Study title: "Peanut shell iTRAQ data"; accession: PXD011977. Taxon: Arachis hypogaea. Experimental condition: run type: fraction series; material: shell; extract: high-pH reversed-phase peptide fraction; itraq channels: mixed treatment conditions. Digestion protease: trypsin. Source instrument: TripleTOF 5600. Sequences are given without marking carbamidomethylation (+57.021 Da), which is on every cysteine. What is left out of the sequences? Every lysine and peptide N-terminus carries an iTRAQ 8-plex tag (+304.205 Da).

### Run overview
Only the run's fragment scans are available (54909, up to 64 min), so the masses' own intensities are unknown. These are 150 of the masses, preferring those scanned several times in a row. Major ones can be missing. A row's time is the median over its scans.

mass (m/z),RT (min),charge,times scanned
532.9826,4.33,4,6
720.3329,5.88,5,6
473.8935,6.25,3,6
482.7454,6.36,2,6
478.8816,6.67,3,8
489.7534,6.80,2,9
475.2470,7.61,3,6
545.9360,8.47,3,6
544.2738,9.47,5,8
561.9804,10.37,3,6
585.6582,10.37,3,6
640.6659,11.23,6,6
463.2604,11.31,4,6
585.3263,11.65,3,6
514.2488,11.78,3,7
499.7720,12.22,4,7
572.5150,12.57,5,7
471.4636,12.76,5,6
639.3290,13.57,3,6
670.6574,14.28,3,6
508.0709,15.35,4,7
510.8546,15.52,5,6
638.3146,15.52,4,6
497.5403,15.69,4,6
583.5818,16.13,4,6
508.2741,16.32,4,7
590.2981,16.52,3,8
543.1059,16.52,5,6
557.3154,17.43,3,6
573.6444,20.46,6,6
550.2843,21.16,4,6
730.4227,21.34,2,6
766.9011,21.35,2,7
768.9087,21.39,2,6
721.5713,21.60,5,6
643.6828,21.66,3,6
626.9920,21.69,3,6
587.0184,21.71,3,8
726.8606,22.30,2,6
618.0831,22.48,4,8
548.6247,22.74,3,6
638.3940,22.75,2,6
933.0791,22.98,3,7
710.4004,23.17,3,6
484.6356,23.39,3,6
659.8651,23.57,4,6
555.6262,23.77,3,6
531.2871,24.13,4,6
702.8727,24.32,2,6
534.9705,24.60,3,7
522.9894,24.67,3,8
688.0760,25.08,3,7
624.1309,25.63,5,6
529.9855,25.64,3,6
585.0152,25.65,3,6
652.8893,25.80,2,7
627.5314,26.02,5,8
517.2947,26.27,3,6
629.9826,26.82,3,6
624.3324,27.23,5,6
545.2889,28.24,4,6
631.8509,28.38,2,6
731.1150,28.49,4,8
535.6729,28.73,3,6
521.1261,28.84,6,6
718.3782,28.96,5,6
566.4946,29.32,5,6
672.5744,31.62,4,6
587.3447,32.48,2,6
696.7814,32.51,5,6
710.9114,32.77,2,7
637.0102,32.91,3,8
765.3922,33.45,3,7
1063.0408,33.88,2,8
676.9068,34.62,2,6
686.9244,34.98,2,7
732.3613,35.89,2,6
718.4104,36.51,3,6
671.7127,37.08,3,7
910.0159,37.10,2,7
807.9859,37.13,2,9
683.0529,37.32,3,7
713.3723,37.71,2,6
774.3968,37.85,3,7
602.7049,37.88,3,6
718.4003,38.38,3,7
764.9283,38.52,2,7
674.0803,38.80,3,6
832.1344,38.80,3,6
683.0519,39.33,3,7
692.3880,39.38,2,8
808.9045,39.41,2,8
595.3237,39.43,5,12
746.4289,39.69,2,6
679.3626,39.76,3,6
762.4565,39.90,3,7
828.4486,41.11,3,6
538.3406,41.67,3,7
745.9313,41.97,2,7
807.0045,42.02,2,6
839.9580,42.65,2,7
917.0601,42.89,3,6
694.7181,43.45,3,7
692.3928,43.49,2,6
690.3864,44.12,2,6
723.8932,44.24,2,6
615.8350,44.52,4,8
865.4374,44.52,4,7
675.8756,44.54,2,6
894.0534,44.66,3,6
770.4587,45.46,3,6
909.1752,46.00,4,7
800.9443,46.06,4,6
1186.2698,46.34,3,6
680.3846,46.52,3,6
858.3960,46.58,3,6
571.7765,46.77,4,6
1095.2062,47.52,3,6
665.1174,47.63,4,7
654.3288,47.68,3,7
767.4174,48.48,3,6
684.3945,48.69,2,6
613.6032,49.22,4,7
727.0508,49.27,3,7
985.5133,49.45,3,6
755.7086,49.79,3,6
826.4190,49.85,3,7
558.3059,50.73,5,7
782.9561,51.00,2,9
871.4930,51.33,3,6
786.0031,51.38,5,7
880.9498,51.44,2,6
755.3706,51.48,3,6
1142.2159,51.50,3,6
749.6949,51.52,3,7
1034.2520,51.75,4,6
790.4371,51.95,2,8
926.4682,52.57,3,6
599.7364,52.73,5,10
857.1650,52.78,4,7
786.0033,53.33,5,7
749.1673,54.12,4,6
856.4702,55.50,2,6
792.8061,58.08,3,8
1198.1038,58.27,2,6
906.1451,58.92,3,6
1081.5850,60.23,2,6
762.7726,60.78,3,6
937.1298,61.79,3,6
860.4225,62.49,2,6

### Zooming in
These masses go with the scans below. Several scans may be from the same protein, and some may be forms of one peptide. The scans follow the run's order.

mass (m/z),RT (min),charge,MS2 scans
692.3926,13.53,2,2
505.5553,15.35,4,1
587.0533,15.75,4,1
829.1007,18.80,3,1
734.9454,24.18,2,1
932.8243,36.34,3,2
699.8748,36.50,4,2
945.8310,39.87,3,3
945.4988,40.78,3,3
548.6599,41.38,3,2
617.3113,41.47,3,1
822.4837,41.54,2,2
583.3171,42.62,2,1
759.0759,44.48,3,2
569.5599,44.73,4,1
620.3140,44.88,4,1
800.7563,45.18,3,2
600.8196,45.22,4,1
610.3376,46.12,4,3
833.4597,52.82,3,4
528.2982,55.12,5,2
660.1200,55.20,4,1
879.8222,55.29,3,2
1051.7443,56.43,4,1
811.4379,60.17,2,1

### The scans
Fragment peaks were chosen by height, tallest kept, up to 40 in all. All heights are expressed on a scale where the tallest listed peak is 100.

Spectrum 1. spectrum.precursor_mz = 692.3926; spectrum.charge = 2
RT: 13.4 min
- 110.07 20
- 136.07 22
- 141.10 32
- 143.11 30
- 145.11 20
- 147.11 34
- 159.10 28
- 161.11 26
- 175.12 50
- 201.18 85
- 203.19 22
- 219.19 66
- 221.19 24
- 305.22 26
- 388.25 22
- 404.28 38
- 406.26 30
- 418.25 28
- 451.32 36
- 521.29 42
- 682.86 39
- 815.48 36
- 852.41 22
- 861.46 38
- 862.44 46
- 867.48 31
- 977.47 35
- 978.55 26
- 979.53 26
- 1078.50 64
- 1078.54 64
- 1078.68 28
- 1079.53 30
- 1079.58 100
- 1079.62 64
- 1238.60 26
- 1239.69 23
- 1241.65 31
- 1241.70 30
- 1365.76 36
Best candidate: TYQAVVAATR
P(correct): 90%
Peak labels:
- 136.07: Y immonium
- 175.12: y1
- 406.26: b1
- 815.48: y8
- 867.48: b5
- 978.55: y9

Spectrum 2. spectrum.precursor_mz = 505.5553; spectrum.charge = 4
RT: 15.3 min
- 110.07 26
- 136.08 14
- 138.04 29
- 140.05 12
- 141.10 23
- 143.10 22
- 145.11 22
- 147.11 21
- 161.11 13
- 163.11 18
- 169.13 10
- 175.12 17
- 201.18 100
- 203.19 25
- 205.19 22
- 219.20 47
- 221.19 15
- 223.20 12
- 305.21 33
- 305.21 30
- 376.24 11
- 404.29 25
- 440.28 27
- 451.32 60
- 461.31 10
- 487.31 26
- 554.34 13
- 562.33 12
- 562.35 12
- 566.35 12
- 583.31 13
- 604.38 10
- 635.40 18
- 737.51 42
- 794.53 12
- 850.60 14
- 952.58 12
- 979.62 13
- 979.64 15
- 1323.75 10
Best candidate: KLEQFSVQK
P(correct): 99%
Peak labels:
- 305.21: cleaved tag
- 451.32: y1
- 554.34: b4^2
- 562.35: y2-17
- 737.51: b1
- 850.60: b2
- 979.64: b3

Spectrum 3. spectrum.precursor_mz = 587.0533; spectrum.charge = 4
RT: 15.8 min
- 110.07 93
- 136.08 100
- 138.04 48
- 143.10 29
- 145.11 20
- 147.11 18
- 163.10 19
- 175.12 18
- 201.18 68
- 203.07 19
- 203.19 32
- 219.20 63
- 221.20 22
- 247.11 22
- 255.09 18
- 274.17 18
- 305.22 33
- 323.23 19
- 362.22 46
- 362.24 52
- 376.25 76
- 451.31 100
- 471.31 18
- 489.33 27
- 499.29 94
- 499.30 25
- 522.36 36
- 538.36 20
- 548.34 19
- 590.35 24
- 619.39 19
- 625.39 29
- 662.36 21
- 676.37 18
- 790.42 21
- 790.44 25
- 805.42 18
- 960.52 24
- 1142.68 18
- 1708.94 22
Best candidate: ELDLSNNQIHALPDTFGR as its M+1 isotope
P(correct): 25%
Peak labels:
- 110.07: H immonium
- 175.12: y1
- 662.36: b3
- 805.42: y7

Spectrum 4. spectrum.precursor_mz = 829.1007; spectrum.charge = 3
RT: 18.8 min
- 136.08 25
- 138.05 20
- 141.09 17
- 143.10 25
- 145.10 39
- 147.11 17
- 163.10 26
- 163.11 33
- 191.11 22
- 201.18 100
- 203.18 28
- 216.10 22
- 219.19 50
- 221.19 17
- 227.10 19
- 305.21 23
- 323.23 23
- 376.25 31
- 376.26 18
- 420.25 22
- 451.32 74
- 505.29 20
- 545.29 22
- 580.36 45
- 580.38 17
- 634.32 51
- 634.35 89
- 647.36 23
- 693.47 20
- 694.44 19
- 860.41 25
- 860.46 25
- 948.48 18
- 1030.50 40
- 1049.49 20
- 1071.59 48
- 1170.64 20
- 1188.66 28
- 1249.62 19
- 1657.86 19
Best candidate: AEEPESTVTSQESLIEK
P(correct): 90%
Peak labels:
- 376.25: b1
- 451.32: y1
- 505.29: b2
- 580.36: y2
- 634.35: b3
- 860.41: b5
- 1030.50: b7-18

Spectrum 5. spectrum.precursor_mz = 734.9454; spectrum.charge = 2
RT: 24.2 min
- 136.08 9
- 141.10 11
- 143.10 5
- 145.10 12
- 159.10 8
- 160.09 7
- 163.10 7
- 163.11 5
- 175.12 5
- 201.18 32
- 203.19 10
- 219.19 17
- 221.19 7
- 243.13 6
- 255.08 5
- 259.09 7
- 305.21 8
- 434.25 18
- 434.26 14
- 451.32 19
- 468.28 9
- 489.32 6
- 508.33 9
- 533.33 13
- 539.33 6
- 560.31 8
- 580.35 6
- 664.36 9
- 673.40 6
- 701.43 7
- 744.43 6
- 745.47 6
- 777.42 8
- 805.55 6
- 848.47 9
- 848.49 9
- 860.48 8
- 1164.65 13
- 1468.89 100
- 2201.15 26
Best candidate: EVMLALGK
P(correct): 85%
Next best: EVMQIIK (confidence 5%)
The fragments do not clearly separate these candidates.
Peak labels, assuming the first:
- 451.32: y1
- 508.33: y2
- 533.33: b2
- 664.36: b3
- 805.55: y5
- 848.49: b5

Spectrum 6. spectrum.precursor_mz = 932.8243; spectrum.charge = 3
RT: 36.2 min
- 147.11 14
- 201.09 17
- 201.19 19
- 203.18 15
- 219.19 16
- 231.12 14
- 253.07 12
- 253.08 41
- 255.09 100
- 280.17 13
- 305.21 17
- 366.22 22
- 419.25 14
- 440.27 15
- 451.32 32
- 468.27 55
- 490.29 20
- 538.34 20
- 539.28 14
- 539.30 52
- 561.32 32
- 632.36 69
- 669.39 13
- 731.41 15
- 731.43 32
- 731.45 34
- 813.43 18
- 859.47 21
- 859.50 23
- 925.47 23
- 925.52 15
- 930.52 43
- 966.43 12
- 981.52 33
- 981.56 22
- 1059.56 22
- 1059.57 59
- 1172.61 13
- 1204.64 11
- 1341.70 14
Best candidate: NAAAVQAELLGIGESSPAGSMSK
P(correct): 99%
Peak labels:
- 305.21: cleaved tag
- 419.25: b1
- 451.32: y1
- 490.29: b2
- 538.34: y2
- 561.32: b3
- 632.36: b4
- 669.39: y3
- 731.43: b5
- 813.43: y5
- 859.50: b6
- 925.47: y16-17^2
- 930.52: b7
- 981.52: y7
- 1059.57: b8

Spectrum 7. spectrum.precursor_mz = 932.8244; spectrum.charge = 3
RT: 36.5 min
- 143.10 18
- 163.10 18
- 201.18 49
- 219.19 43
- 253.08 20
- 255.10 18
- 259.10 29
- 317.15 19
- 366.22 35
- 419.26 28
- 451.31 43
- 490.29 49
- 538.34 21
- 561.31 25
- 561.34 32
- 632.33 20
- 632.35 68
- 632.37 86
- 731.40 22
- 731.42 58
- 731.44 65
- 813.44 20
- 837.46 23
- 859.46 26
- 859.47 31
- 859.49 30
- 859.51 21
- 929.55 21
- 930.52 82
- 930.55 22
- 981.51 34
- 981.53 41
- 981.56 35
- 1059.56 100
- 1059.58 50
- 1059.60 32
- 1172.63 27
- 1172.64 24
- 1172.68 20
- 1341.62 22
The same precursor as scan 6 and at about the same time. The peaks in common include that scan's b5, b6, b7, b8, y1, y2, y5 and y7.
Best candidate: NAAAVQAELLGIGESSPAGSMSK
P(correct): 99%
Peak labels:
- 419.26: b1
- 451.31: y1
- 490.29: b2
- 538.34: y2
- 632.37: b4
- 731.44: b5
- 813.44: y5
- 859.49: b6
- 930.52: b7
- 981.53: y7
- 1059.58: b8
- 1172.64: b9

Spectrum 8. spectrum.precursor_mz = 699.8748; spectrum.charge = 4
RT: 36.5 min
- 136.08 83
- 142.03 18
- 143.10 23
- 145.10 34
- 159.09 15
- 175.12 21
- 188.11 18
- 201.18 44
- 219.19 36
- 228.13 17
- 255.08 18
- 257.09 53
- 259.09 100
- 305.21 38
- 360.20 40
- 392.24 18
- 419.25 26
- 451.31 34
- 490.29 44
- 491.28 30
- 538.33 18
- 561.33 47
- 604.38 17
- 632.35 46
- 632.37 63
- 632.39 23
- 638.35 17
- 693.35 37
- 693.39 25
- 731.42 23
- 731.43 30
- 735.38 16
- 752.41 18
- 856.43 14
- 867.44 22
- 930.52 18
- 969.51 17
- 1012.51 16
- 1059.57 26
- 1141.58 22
Same neutral mass as scan 7, in a different charge state and at about the same time. The peaks in common include that scan's b1, b2, b4, b5, b7, b8 and y1.
Best candidate: NAAAVQAELLGIGESSPAGSMSK
P(correct): 90%
Peak labels:
- 228.13: internal-GIG
- 305.21: cleaved tag
- 419.25: b1
- 451.31: y1
- 490.29: b2
- 561.33: b3
- 632.37: b4
- 731.43: b5
- 867.44: y6-17
- 930.52: b7
- 969.51: y17^2
- 1059.57: b8

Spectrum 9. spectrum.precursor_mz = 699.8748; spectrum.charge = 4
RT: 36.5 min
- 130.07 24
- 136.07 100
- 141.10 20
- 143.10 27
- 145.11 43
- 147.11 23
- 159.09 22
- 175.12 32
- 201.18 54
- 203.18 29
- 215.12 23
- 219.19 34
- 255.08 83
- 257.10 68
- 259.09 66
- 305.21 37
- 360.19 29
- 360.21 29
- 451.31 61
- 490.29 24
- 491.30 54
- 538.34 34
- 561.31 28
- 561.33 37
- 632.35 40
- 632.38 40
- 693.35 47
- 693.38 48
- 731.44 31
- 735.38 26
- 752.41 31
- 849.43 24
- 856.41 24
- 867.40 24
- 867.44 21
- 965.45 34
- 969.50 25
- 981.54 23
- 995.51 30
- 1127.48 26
Same precursor as scan 8 and at about the same time. Shared peaks include that scan's b2, b3, b4, b5, y1 and y17^2.
Best candidate: NAAAVQAELLGIGESSPAGSMSK
P(correct): 90%
Peak labels:
- 305.21: cleaved tag
- 451.31: y1
- 490.29: b2
- 538.34: y2
- 561.33: b3
- 632.38: b4
- 731.44: b5
- 867.44: y6-17
- 969.50: y17^2
- 981.54: y7

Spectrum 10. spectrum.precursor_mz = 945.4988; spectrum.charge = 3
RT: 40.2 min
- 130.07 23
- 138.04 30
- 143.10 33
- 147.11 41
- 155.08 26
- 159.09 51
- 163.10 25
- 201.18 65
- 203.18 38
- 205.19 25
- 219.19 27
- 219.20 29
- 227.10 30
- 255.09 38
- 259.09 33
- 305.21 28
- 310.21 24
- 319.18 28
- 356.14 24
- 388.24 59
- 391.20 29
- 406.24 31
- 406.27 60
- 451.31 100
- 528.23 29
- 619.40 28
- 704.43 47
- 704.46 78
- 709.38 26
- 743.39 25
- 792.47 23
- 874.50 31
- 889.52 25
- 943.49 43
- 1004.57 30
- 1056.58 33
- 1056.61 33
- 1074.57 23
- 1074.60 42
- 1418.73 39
Best candidate: TPEELSIWTGPPFAN(+0.98)GQPGVK
P(correct): 60%
Peak labels:
- 159.09: W immonium
- 305.21: cleaved tag
- 356.14: internal-PEE
- 406.27: b1
- 451.31: y1
- 704.46: y4
- 743.39: b4-18
- 943.49: b6-18
- 1004.57: y7
- 1056.58: b7-18
- 1074.60: b7
- 1418.73: b10

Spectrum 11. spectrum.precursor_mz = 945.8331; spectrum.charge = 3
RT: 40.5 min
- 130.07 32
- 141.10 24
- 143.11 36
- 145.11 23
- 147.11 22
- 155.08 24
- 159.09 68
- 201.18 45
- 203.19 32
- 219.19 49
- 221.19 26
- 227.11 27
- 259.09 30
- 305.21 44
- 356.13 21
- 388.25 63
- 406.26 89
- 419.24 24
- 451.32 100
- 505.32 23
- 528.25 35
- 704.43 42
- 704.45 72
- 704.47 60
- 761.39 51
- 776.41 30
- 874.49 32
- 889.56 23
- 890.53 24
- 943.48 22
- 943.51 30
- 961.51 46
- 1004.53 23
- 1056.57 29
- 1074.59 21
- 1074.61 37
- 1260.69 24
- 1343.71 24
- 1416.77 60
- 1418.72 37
Best candidate: TPEELSIWTGPPFANGQ(+0.98)PGVK as its M+1 isotope
P(correct): 40%
Next best: TPEELSIWTGPPFAN(+0.98)GQPGVK as its M+1 isotope (confidence 30%); TPEELSIWTGPPFAN(+0.98)GQ(+0.98)PGVK (confidence 15%)
A deamidated peptide is hard to tell from a heavier isotope of the unmodified one.
Peak labels, assuming the first:
- 155.08: internal-GP
- 159.09: W immonium
- 259.09: internal-EE
- 406.26: b1
- 451.32: y1
- 704.45: y4
- 761.39: b4
- 874.49: b5
- 890.53: y6
- 943.51: b6-18
- 961.51: b6
- 1056.57: b7-18
- 1074.59: b7
- 1260.69: b8
- 1343.71: b9-18
- 1416.77: y11
- 1418.72: b10

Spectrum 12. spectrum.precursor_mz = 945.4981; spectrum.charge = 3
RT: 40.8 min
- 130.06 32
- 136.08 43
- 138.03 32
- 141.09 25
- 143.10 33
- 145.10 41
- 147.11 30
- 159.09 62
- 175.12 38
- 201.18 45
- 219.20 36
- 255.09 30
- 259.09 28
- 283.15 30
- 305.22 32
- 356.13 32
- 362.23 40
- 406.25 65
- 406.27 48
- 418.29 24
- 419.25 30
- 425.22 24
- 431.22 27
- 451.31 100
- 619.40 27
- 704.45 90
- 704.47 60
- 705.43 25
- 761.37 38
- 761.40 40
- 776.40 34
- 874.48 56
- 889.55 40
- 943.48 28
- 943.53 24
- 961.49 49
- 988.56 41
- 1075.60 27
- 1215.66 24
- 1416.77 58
Best candidate: TPEELSIWTGPPFAN(+0.98)GQPGVK
P(correct): 80%
Peak labels:
- 159.09: W immonium
- 406.25: b1
- 451.31: y1
- 704.47: y4
- 761.40: b4
- 874.48: b5
- 889.55: y6
- 1075.60: y8
- 1416.77: y11

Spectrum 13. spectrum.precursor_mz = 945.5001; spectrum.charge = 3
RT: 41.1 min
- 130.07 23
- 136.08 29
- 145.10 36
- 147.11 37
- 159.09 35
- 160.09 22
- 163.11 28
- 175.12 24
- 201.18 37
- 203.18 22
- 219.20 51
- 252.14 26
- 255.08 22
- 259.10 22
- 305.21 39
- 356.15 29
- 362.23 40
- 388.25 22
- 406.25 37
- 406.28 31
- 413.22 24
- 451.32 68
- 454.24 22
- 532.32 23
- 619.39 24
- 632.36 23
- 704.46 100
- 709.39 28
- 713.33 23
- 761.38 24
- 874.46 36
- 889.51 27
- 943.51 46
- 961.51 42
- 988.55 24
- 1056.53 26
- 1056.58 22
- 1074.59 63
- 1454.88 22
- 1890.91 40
Best candidate: TPEELSIWTGPPFAN(+0.98)GQPGVK
P(correct): 60%
Next best: TPEELSIWTGPPFANGQPGVK as its M+1 isotope (confidence 10%)
A deamidated peptide is hard to tell from a heavier isotope of the unmodified one.
Peak labels, assuming the first:
- 159.09: W immonium
- 305.21: cleaved tag
- 406.25: b1
- 451.32: y1
- 632.36: b3
- 704.46: y4
- 761.38: b4
- 874.46: b5
- 943.51: b6-18
- 961.51: b6
- 1056.58: b7-18
- 1074.59: b7

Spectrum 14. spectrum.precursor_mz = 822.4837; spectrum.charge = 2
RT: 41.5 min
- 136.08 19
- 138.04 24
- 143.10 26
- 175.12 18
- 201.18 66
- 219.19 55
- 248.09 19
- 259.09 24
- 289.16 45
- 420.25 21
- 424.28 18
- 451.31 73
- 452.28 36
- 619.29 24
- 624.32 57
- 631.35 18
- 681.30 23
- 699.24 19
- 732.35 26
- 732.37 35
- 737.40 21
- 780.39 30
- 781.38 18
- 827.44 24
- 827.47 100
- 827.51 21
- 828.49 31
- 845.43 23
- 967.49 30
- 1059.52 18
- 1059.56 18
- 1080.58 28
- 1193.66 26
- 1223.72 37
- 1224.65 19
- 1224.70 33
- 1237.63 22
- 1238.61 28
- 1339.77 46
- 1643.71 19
Best candidate: FGDITELIK
P(correct): 99%
Peak labels:
- 424.28: a1
- 451.31: y1
- 452.28: b1
- 624.32: b3
- 967.49: b6
- 1080.58: b7
- 1193.66: b8

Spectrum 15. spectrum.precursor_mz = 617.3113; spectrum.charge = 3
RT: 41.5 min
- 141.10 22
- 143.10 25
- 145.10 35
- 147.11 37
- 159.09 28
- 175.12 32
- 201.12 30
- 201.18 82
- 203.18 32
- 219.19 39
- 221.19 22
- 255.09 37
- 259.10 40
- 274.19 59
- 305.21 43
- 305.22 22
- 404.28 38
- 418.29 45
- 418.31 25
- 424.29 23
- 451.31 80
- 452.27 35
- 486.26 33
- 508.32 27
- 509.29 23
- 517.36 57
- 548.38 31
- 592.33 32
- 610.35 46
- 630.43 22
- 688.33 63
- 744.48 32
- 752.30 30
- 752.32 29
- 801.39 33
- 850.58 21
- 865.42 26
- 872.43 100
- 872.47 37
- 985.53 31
Best candidate: FGTFDILSDM(+15.99)EVR
P(correct): 99%
Peak labels:
- 175.12: y1
- 274.19: y2
- 424.29: a1
- 452.27: b1
- 486.26: y4-64
- 509.29: b2
- 592.33: b3-18
- 610.35: b3
- 688.33: y6-64
- 752.32: y6
- 865.42: y7
- 872.43: b5
- 985.53: b6

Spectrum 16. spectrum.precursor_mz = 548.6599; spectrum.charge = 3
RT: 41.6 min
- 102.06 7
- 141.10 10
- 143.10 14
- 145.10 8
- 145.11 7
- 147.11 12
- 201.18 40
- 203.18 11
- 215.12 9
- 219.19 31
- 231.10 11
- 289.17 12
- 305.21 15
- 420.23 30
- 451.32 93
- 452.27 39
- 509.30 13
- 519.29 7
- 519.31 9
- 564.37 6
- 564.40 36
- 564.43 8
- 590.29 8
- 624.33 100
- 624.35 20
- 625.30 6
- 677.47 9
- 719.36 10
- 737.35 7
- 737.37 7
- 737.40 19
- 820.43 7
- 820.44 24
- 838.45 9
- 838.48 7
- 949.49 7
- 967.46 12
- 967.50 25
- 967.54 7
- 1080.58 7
The same neutral mass as scan 14, at another charge and at about the same time. Recurring here: that scan's b1, b3, b6, b7 and y1.
Best candidate: FGDITELIK
P(correct): 99%
Peak labels:
- 451.32: y1
- 452.27: b1
- 509.30: b2
- 564.40: y2
- 624.33: b3
- 677.47: y3
- 737.40: b4
- 820.44: b5-18
- 838.45: b5
- 949.49: b6-18
- 967.50: b6
- 1080.58: b7

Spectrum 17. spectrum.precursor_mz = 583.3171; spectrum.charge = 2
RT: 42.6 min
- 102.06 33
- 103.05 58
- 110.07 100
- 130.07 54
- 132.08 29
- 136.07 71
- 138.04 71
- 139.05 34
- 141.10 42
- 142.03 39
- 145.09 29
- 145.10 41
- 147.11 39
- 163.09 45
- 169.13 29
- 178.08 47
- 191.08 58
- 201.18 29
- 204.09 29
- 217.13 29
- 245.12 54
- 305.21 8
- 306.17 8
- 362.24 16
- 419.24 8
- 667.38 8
Best candidate: no reliable match

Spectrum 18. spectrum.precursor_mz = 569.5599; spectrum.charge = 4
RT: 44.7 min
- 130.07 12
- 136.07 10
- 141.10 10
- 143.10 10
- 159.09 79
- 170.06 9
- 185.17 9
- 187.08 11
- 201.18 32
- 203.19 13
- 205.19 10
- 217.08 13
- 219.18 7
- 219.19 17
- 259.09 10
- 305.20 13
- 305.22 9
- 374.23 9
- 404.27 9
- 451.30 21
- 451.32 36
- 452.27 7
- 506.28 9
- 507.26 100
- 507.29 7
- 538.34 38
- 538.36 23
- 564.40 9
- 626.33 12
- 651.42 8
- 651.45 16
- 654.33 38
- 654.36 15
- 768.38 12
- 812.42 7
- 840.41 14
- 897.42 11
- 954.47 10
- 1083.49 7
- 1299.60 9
Best candidate: SDFWGGESELLVLSK
P(correct): 99%
Peak labels:
- 159.09: W immonium
- 217.08: internal-ES
- 451.32: y1
- 507.26: b2
- 651.45: y3
- 654.33: b3
- 812.42: a4
- 840.41: b4
- 954.47: b6
- 1083.49: b7
- 1299.60: b9

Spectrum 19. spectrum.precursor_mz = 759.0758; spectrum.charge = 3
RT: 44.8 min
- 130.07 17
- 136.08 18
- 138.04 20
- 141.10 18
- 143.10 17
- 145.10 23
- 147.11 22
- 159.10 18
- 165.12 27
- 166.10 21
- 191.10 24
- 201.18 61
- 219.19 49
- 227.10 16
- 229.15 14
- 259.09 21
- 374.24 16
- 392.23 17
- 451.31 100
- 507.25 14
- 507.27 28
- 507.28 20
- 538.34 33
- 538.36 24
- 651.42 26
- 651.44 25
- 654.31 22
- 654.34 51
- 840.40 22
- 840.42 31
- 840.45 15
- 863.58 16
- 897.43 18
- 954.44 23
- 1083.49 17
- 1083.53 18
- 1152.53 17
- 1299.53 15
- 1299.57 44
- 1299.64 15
The same neutral mass as scan 18, at another charge and at about the same time. The peaks in common include scan 18's b2, b3, b4, b7, b9 and y3.
Best candidate: SDFWGGESELLVLSK
P(correct): 99%
Peak labels:
- 392.23: b1
- 451.31: y1
- 507.27: b2
- 538.36: y2
- 651.44: y3
- 654.34: b3
- 840.42: b4
- 863.58: y5
- 897.43: b5
- 954.44: b6
- 1083.49: b7
- 1152.53: b8-18
- 1299.57: b9

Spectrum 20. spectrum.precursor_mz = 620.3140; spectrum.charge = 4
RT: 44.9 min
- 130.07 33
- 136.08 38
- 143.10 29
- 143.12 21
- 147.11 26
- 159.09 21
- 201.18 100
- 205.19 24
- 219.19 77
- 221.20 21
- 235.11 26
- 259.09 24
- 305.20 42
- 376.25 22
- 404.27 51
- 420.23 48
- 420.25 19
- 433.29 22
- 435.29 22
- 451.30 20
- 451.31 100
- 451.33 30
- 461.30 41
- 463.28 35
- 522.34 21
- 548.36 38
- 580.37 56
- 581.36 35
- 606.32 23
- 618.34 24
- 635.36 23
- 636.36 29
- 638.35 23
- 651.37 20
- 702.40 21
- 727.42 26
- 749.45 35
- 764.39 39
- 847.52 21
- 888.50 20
Best candidate: DWTGLDFNSIMNEAEK
P(correct): 90%
Peak labels:
- 420.23: b1
- 451.31: y1
- 580.37: y2
- 606.32: b2
- 764.39: b4

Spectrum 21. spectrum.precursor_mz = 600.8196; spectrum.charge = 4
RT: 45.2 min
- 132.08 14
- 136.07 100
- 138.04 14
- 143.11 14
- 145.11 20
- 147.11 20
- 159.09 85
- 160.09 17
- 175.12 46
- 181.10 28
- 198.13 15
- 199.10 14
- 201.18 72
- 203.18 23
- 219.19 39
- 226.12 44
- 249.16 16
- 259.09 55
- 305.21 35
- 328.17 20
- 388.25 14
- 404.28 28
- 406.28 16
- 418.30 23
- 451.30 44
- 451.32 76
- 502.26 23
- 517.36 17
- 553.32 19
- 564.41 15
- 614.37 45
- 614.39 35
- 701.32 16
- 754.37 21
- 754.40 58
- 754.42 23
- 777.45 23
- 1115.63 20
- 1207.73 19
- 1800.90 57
Best candidate: TFSNWPTFPQLYYK
P(correct): 90%
Peak labels:
- 136.07: Y immonium
- 159.09: W immonium
- 451.32: y1
- 553.32: b2
- 614.39: y2
- 754.40: b4
- 777.45: y3
- 1115.63: y6

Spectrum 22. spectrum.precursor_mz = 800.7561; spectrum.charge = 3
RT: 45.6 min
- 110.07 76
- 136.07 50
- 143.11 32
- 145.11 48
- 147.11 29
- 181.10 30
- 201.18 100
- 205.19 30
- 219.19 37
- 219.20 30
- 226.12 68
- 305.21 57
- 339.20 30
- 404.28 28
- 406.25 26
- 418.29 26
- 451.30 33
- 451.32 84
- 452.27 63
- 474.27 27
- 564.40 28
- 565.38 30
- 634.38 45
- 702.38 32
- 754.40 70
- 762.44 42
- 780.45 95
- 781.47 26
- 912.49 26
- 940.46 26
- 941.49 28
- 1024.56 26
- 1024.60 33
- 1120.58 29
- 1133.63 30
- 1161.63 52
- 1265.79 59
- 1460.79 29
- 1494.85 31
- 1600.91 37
Best candidate: TFSNWPTFPQLYYK
P(correct): 60%
Peak labels:
- 136.07: Y immonium
- 305.21: cleaved tag
- 451.32: y1
- 754.40: b4
- 1120.58: b7-18
- 1460.79: y9

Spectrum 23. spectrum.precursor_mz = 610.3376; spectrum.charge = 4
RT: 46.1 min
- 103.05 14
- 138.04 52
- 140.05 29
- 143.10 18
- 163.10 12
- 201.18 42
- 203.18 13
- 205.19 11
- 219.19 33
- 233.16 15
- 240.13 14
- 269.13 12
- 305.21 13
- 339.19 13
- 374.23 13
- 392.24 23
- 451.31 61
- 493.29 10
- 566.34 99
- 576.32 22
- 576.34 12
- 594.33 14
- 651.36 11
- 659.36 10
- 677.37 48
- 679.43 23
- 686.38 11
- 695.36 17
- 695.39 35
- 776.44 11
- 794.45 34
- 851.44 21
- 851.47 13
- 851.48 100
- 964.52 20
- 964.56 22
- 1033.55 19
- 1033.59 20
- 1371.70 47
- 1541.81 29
Best candidate: unknown

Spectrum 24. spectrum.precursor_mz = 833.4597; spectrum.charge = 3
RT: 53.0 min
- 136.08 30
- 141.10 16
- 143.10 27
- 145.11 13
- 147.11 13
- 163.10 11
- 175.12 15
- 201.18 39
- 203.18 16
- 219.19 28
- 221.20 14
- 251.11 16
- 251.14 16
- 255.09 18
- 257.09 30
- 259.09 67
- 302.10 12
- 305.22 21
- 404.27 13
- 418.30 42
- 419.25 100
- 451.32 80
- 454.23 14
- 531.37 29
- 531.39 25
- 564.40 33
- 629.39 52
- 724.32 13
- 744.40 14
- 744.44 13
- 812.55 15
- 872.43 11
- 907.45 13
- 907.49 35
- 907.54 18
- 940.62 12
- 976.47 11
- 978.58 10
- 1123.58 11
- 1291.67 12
Best candidate: NPLN(+0.98)YSQVSVLADDILK
P(correct): 80%
Peak labels:
- 136.08: Y immonium
- 302.10: internal-ADD
- 419.25: b1
- 451.32: y1
- 564.40: y2
- 629.39: b3
- 744.44: y11-17^2
- 907.49: b5
- 907.54: y5
- 978.58: y6
- 1291.67: b9-17

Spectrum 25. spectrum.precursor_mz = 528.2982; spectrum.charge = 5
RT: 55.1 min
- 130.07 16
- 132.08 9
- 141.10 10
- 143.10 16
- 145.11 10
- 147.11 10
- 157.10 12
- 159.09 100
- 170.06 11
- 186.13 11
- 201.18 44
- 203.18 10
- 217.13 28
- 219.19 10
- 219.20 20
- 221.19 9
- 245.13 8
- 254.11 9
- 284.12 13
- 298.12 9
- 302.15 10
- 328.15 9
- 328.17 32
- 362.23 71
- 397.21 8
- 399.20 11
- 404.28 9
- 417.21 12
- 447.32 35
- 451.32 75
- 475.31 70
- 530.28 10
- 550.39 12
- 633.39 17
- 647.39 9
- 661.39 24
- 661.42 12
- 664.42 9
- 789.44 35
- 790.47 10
Best candidate: GLWQPFTALLGDSPSVNVK
P(correct): 90%
Peak labels:
- 159.09: W immonium
- 362.23: b1
- 417.21: internal-PFTA
- 447.32: a2
- 451.32: y1
- 475.31: b2
- 550.39: y2
- 633.39: a3
- 647.39: y3-17
- 661.39: b3
- 664.42: y3
- 789.44: b4

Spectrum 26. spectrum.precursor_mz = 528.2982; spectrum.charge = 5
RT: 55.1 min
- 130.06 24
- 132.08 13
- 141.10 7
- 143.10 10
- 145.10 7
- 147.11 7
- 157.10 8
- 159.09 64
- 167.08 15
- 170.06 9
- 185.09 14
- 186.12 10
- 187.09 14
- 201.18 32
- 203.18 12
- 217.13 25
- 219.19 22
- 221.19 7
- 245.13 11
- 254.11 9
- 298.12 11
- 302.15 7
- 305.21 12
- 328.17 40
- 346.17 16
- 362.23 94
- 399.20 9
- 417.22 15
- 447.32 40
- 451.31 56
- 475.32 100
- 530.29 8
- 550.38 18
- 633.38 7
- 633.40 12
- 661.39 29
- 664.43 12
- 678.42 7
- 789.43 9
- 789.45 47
Same precursor as scan 25 and at about the same time. Shared peaks include scan 25's b1, b2, b3, b4, y1, y2 and y3.
Best candidate: GLWQPFTALLGDSPSVNVK
P(correct): 90%
Peak labels:
- 157.10: internal-SP-28
- 159.09: W immonium
- 167.08: internal-SP-18
- 185.09: internal-SP
- 217.13: internal-PF-28
- 245.13: internal-PF
- 305.21: cleaved tag
- 346.17: internal-PFT
- 362.23: b1
- 447.32: a2
- 451.31: y1
- 475.32: b2
- 530.29: internal-PFTAL
- 550.38: y2
- 633.40: a3
- 661.39: b3
- 664.43: y3
- 789.45: b4

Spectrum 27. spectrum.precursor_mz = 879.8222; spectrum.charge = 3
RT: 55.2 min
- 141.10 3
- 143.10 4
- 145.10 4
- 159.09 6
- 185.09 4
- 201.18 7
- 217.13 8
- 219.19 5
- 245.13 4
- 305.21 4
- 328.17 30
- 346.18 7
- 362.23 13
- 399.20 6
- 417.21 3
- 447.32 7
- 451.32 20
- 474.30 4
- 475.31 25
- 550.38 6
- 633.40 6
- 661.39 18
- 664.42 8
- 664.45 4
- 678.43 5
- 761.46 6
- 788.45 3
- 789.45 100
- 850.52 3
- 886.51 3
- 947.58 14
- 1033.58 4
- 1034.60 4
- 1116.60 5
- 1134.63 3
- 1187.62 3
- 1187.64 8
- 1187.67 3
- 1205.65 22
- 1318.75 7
The same neutral mass as scan 25, in a different charge state and at about the same time. The peaks in common include that scan's b1, b2, b3, b4, y1, y2 and y3.
Best candidate: GLWQPFTALLGDSPSVNVK
P(correct): 99%
Peak labels:
- 159.09: W immonium
- 185.09: internal-SP
- 217.13: internal-PF-28
- 245.13: internal-PF
- 305.21: cleaved tag
- 362.23: b1
- 417.21: internal-PFTA
- 447.32: a2
- 451.32: y1
- 474.30: y6^2
- 475.31: b2
- 550.38: y2
- 633.40: a3
- 661.39: b3
- 664.42: y3
- 761.46: a4
- 789.45: b4
- 850.52: y5
- 886.51: b5
- 947.58: y6
- 1033.58: b6
- 1034.60: y7
- 1116.60: b7-18
- 1134.63: b7
- 1187.64: b8-18
- 1205.65: b8
- 1318.75: b9

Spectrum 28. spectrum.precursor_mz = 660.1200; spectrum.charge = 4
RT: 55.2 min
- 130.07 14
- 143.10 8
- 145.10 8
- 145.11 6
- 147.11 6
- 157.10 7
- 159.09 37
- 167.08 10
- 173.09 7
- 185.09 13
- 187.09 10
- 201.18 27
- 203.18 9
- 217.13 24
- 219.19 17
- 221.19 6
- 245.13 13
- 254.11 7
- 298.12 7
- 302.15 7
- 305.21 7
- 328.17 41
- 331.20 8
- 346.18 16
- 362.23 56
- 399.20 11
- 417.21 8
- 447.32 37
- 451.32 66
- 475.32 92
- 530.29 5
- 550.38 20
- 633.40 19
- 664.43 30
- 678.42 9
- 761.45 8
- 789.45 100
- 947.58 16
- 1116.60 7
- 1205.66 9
Same neutral mass as scan 25, at another charge and at about the same time. Shared peaks include scan 25's b1, b2, b4, y1, y2 and y3.
Best candidate: GLWQPFTALLGDSPSVNVK
P(correct): 90%
Peak labels:
- 157.10: internal-SP-28
- 159.09: W immonium
- 167.08: internal-SP-18
- 173.09: internal-TA
- 185.09: internal-SP
- 217.13: internal-PF-28
- 245.13: internal-PF
- 305.21: cleaved tag
- 328.17: internal-PFT-18
- 346.18: internal-PFT
- 362.23: b1
- 417.21: internal-PFTA
- 447.32: a2
- 451.32: y1
- 475.32: b2
- 530.29: internal-PFTAL
- 550.38: y2
- 633.40: a3
- 664.43: y3
- 761.45: a4
- 789.45: b4
- 947.58: y6
- 1116.60: b7-18
- 1205.66: b8

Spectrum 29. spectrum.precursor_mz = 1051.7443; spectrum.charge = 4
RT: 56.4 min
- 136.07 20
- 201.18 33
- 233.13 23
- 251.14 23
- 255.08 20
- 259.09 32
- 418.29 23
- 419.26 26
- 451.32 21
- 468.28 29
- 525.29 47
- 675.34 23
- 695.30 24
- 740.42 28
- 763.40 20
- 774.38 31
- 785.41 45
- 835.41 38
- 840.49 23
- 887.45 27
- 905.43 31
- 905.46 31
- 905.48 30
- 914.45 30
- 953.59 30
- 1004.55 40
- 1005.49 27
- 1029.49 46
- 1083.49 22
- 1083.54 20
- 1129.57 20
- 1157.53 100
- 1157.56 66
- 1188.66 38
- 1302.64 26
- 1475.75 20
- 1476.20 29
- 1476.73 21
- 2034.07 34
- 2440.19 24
Best candidate: YGPYEDQPPYSYSPVLVHFENN(+0.98)NPFAVVEELER
P(correct): 30%
Next best: YGPYEDQPPYSYSPVLVHFEN(+0.98)NNPFAVVEELER (confidence 25%); YGPYEDQPPYSYSPVLVHFENNN(+0.98)PFAVVEELER (confidence 15%); YGPYEDQPPYSYSPVLVHFENNNPFAVVEELER as its M+1 isotope (confidence 10%)
Peak labels, assuming the first:
- 136.07: Y immonium
- 468.28: b1
- 525.29: b2
- 675.34: y5
- 695.30: internal-PPYSYS
- 785.41: b4
- 914.45: b5
- 1029.49: b6
- 1157.53: b7
- 1302.64: y11
- 2440.19: y21

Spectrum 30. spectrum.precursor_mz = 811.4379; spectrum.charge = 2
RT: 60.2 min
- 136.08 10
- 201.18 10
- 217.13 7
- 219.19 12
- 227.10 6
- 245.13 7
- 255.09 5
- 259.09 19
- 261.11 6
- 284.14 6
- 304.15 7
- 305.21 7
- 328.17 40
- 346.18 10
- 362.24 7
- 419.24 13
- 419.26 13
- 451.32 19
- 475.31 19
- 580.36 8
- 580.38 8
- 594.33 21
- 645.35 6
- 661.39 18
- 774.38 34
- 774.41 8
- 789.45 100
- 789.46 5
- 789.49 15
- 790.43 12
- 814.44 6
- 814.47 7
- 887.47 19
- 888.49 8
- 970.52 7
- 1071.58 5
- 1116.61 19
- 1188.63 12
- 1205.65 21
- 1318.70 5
Against scan 27, this peptide measures about 1015.58 Da lighter. Shared peaks include scan 27's b1, b2, b3, b4 and b8.
Best candidate: GLWQPFTALLGD
P(correct): 99%
Peak labels:
- 304.15: y3
- 305.21: cleaved tag
- 362.24: b1
- 475.31: b2
- 661.39: b3
- 789.46: b4
- 1116.61: b7-18
- 1188.63: b8-17
- 1205.65: b8

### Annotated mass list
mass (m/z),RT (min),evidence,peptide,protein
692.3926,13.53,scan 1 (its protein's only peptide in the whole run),TYQAVVAATR,Bifunctional dihydrofolate reductase-thymidylate synthase (A0A445A8S9) (rests on one peptide)
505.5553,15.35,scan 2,KLEQFSVQK,Ubiquitin thioesterase OTU (A0A445AJV3)
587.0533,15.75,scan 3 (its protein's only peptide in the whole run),ELDLSNNQIHALPDTFGR as its M+1 isotope (only a guess),"Plant intracellular Ras-group-related LRR protein (A0A445AAT3), if the peptide is right (rests on one peptide)"
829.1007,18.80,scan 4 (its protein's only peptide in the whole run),AEEPESTVTSQESLIEK,Reticulon-like protein (A0A445EI82) (rests on one peptide)
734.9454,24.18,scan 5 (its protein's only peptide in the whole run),EVMLALGK,glyoxylate reductase (NADP(+)) (A0A444XD46) (rests on one peptide)
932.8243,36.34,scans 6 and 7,NAAAVQAELLGIGESSPAGSMSK,Eukaryotic translation initiation factor 2A (A0A444X2Q7)
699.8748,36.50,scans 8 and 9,NAAAVQAELLGIGESSPAGSMSK,Eukaryotic translation initiation factor 2A (A0A444X2Q7)
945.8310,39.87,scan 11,TPEELSIWTGPPFANGQ(+0.98)PGVK as its M+1 isotope (uncertain),Eukaryotic translation initiation factor 2A (A0A444X2Q7)
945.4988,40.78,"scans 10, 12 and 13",TPEELSIWTGPPFAN(+0.98)GQPGVK (uncertain),"Eukaryotic translation initiation factor 2A (A0A444X2Q7), if the peptide is right"
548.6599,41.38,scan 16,FGDITELIK,Eukaryotic translation initiation factor 2A (A0A444X2Q7)
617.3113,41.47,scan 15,FGTFDILSDM(+15.99)EVR,Thioredoxin domain-containing protein (A0A445DR51)
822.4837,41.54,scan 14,FGDITELIK,Eukaryotic translation initiation factor 2A (A0A444X2Q7)
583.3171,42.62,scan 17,unknown,-
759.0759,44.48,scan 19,SDFWGGESELLVLSK,Ubiquitin thioesterase OTU (A0A445AJV3)
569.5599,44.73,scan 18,SDFWGGESELLVLSK,Ubiquitin thioesterase OTU (A0A445AJV3)
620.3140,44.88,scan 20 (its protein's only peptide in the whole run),DWTGLDFNSIMNEAEK,peptidylprolyl isomerase (A0A445ARD4) (rests on one peptide)
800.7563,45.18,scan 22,TFSNWPTFPQLYYK (uncertain),"Thioredoxin domain-containing protein (A0A445DR51), if the peptide is right"
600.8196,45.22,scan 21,TFSNWPTFPQLYYK,Thioredoxin domain-containing protein (A0A445DR51)
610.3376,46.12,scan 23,unknown,-
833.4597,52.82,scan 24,NPLN(+0.98)YSQVSVLADDILK (uncertain),"ATP synthase subunit gamma (A0A445B3M2), if the peptide is right"
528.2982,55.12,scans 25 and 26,GLWQPFTALLGDSPSVNVK,ATP synthase subunit gamma (A0A445B3M2)
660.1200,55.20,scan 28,GLWQPFTALLGDSPSVNVK,ATP synthase subunit gamma (A0A445B3M2)
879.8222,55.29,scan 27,GLWQPFTALLGDSPSVNVK,ATP synthase subunit gamma (A0A445B3M2)
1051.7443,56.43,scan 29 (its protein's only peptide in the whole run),YGPYEDQPPYSYSPVLVHFENN(+0.98)NPFAVVEELER (only a guess),"Dolichyl-diphosphooligosaccharide--protein glycosyltransferase subunit 1 (A0A445BCW2), if the peptide is right (rests on one peptide)"
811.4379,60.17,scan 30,GLWQPFTALLGD,ATP synthase subunit gamma (A0A445B3M2)

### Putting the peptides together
- Scans 2, 18 and 19: 2 peptides of Ubiquitin thioesterase OTU (Ahy_B02g061017, A0A445AJV3). These scans cover residues 86-94 and 171-185 of its 246 residues.
- Scans 6, 7, 8, 9, 11, 14 and 16: 3 peptides of Eukaryotic translation initiation factor 2A (Ahy_B10g102878, A0A444X2Q7). These scans cover residues 31-51, 457-465 and 511-533 of its 556 residues. Scans 10, 12 and 13 may belong here too.
- Scans 15 and 21: 2 peptides of Thioredoxin domain-containing protein (Ahy_A03g011579, A0A445DR51). These scans cover residues 200-212 and 453-466 of its 491 residues. Scan 22 may belong here too.
- Scans 25, 26, 27, 28 and 30: 2 peptides of ATP synthase subunit gamma (Ahy_A10g047851, A0A445B3M2). These scans cover residues 83-101 of its 321 residues. Scan 24 may belong here too.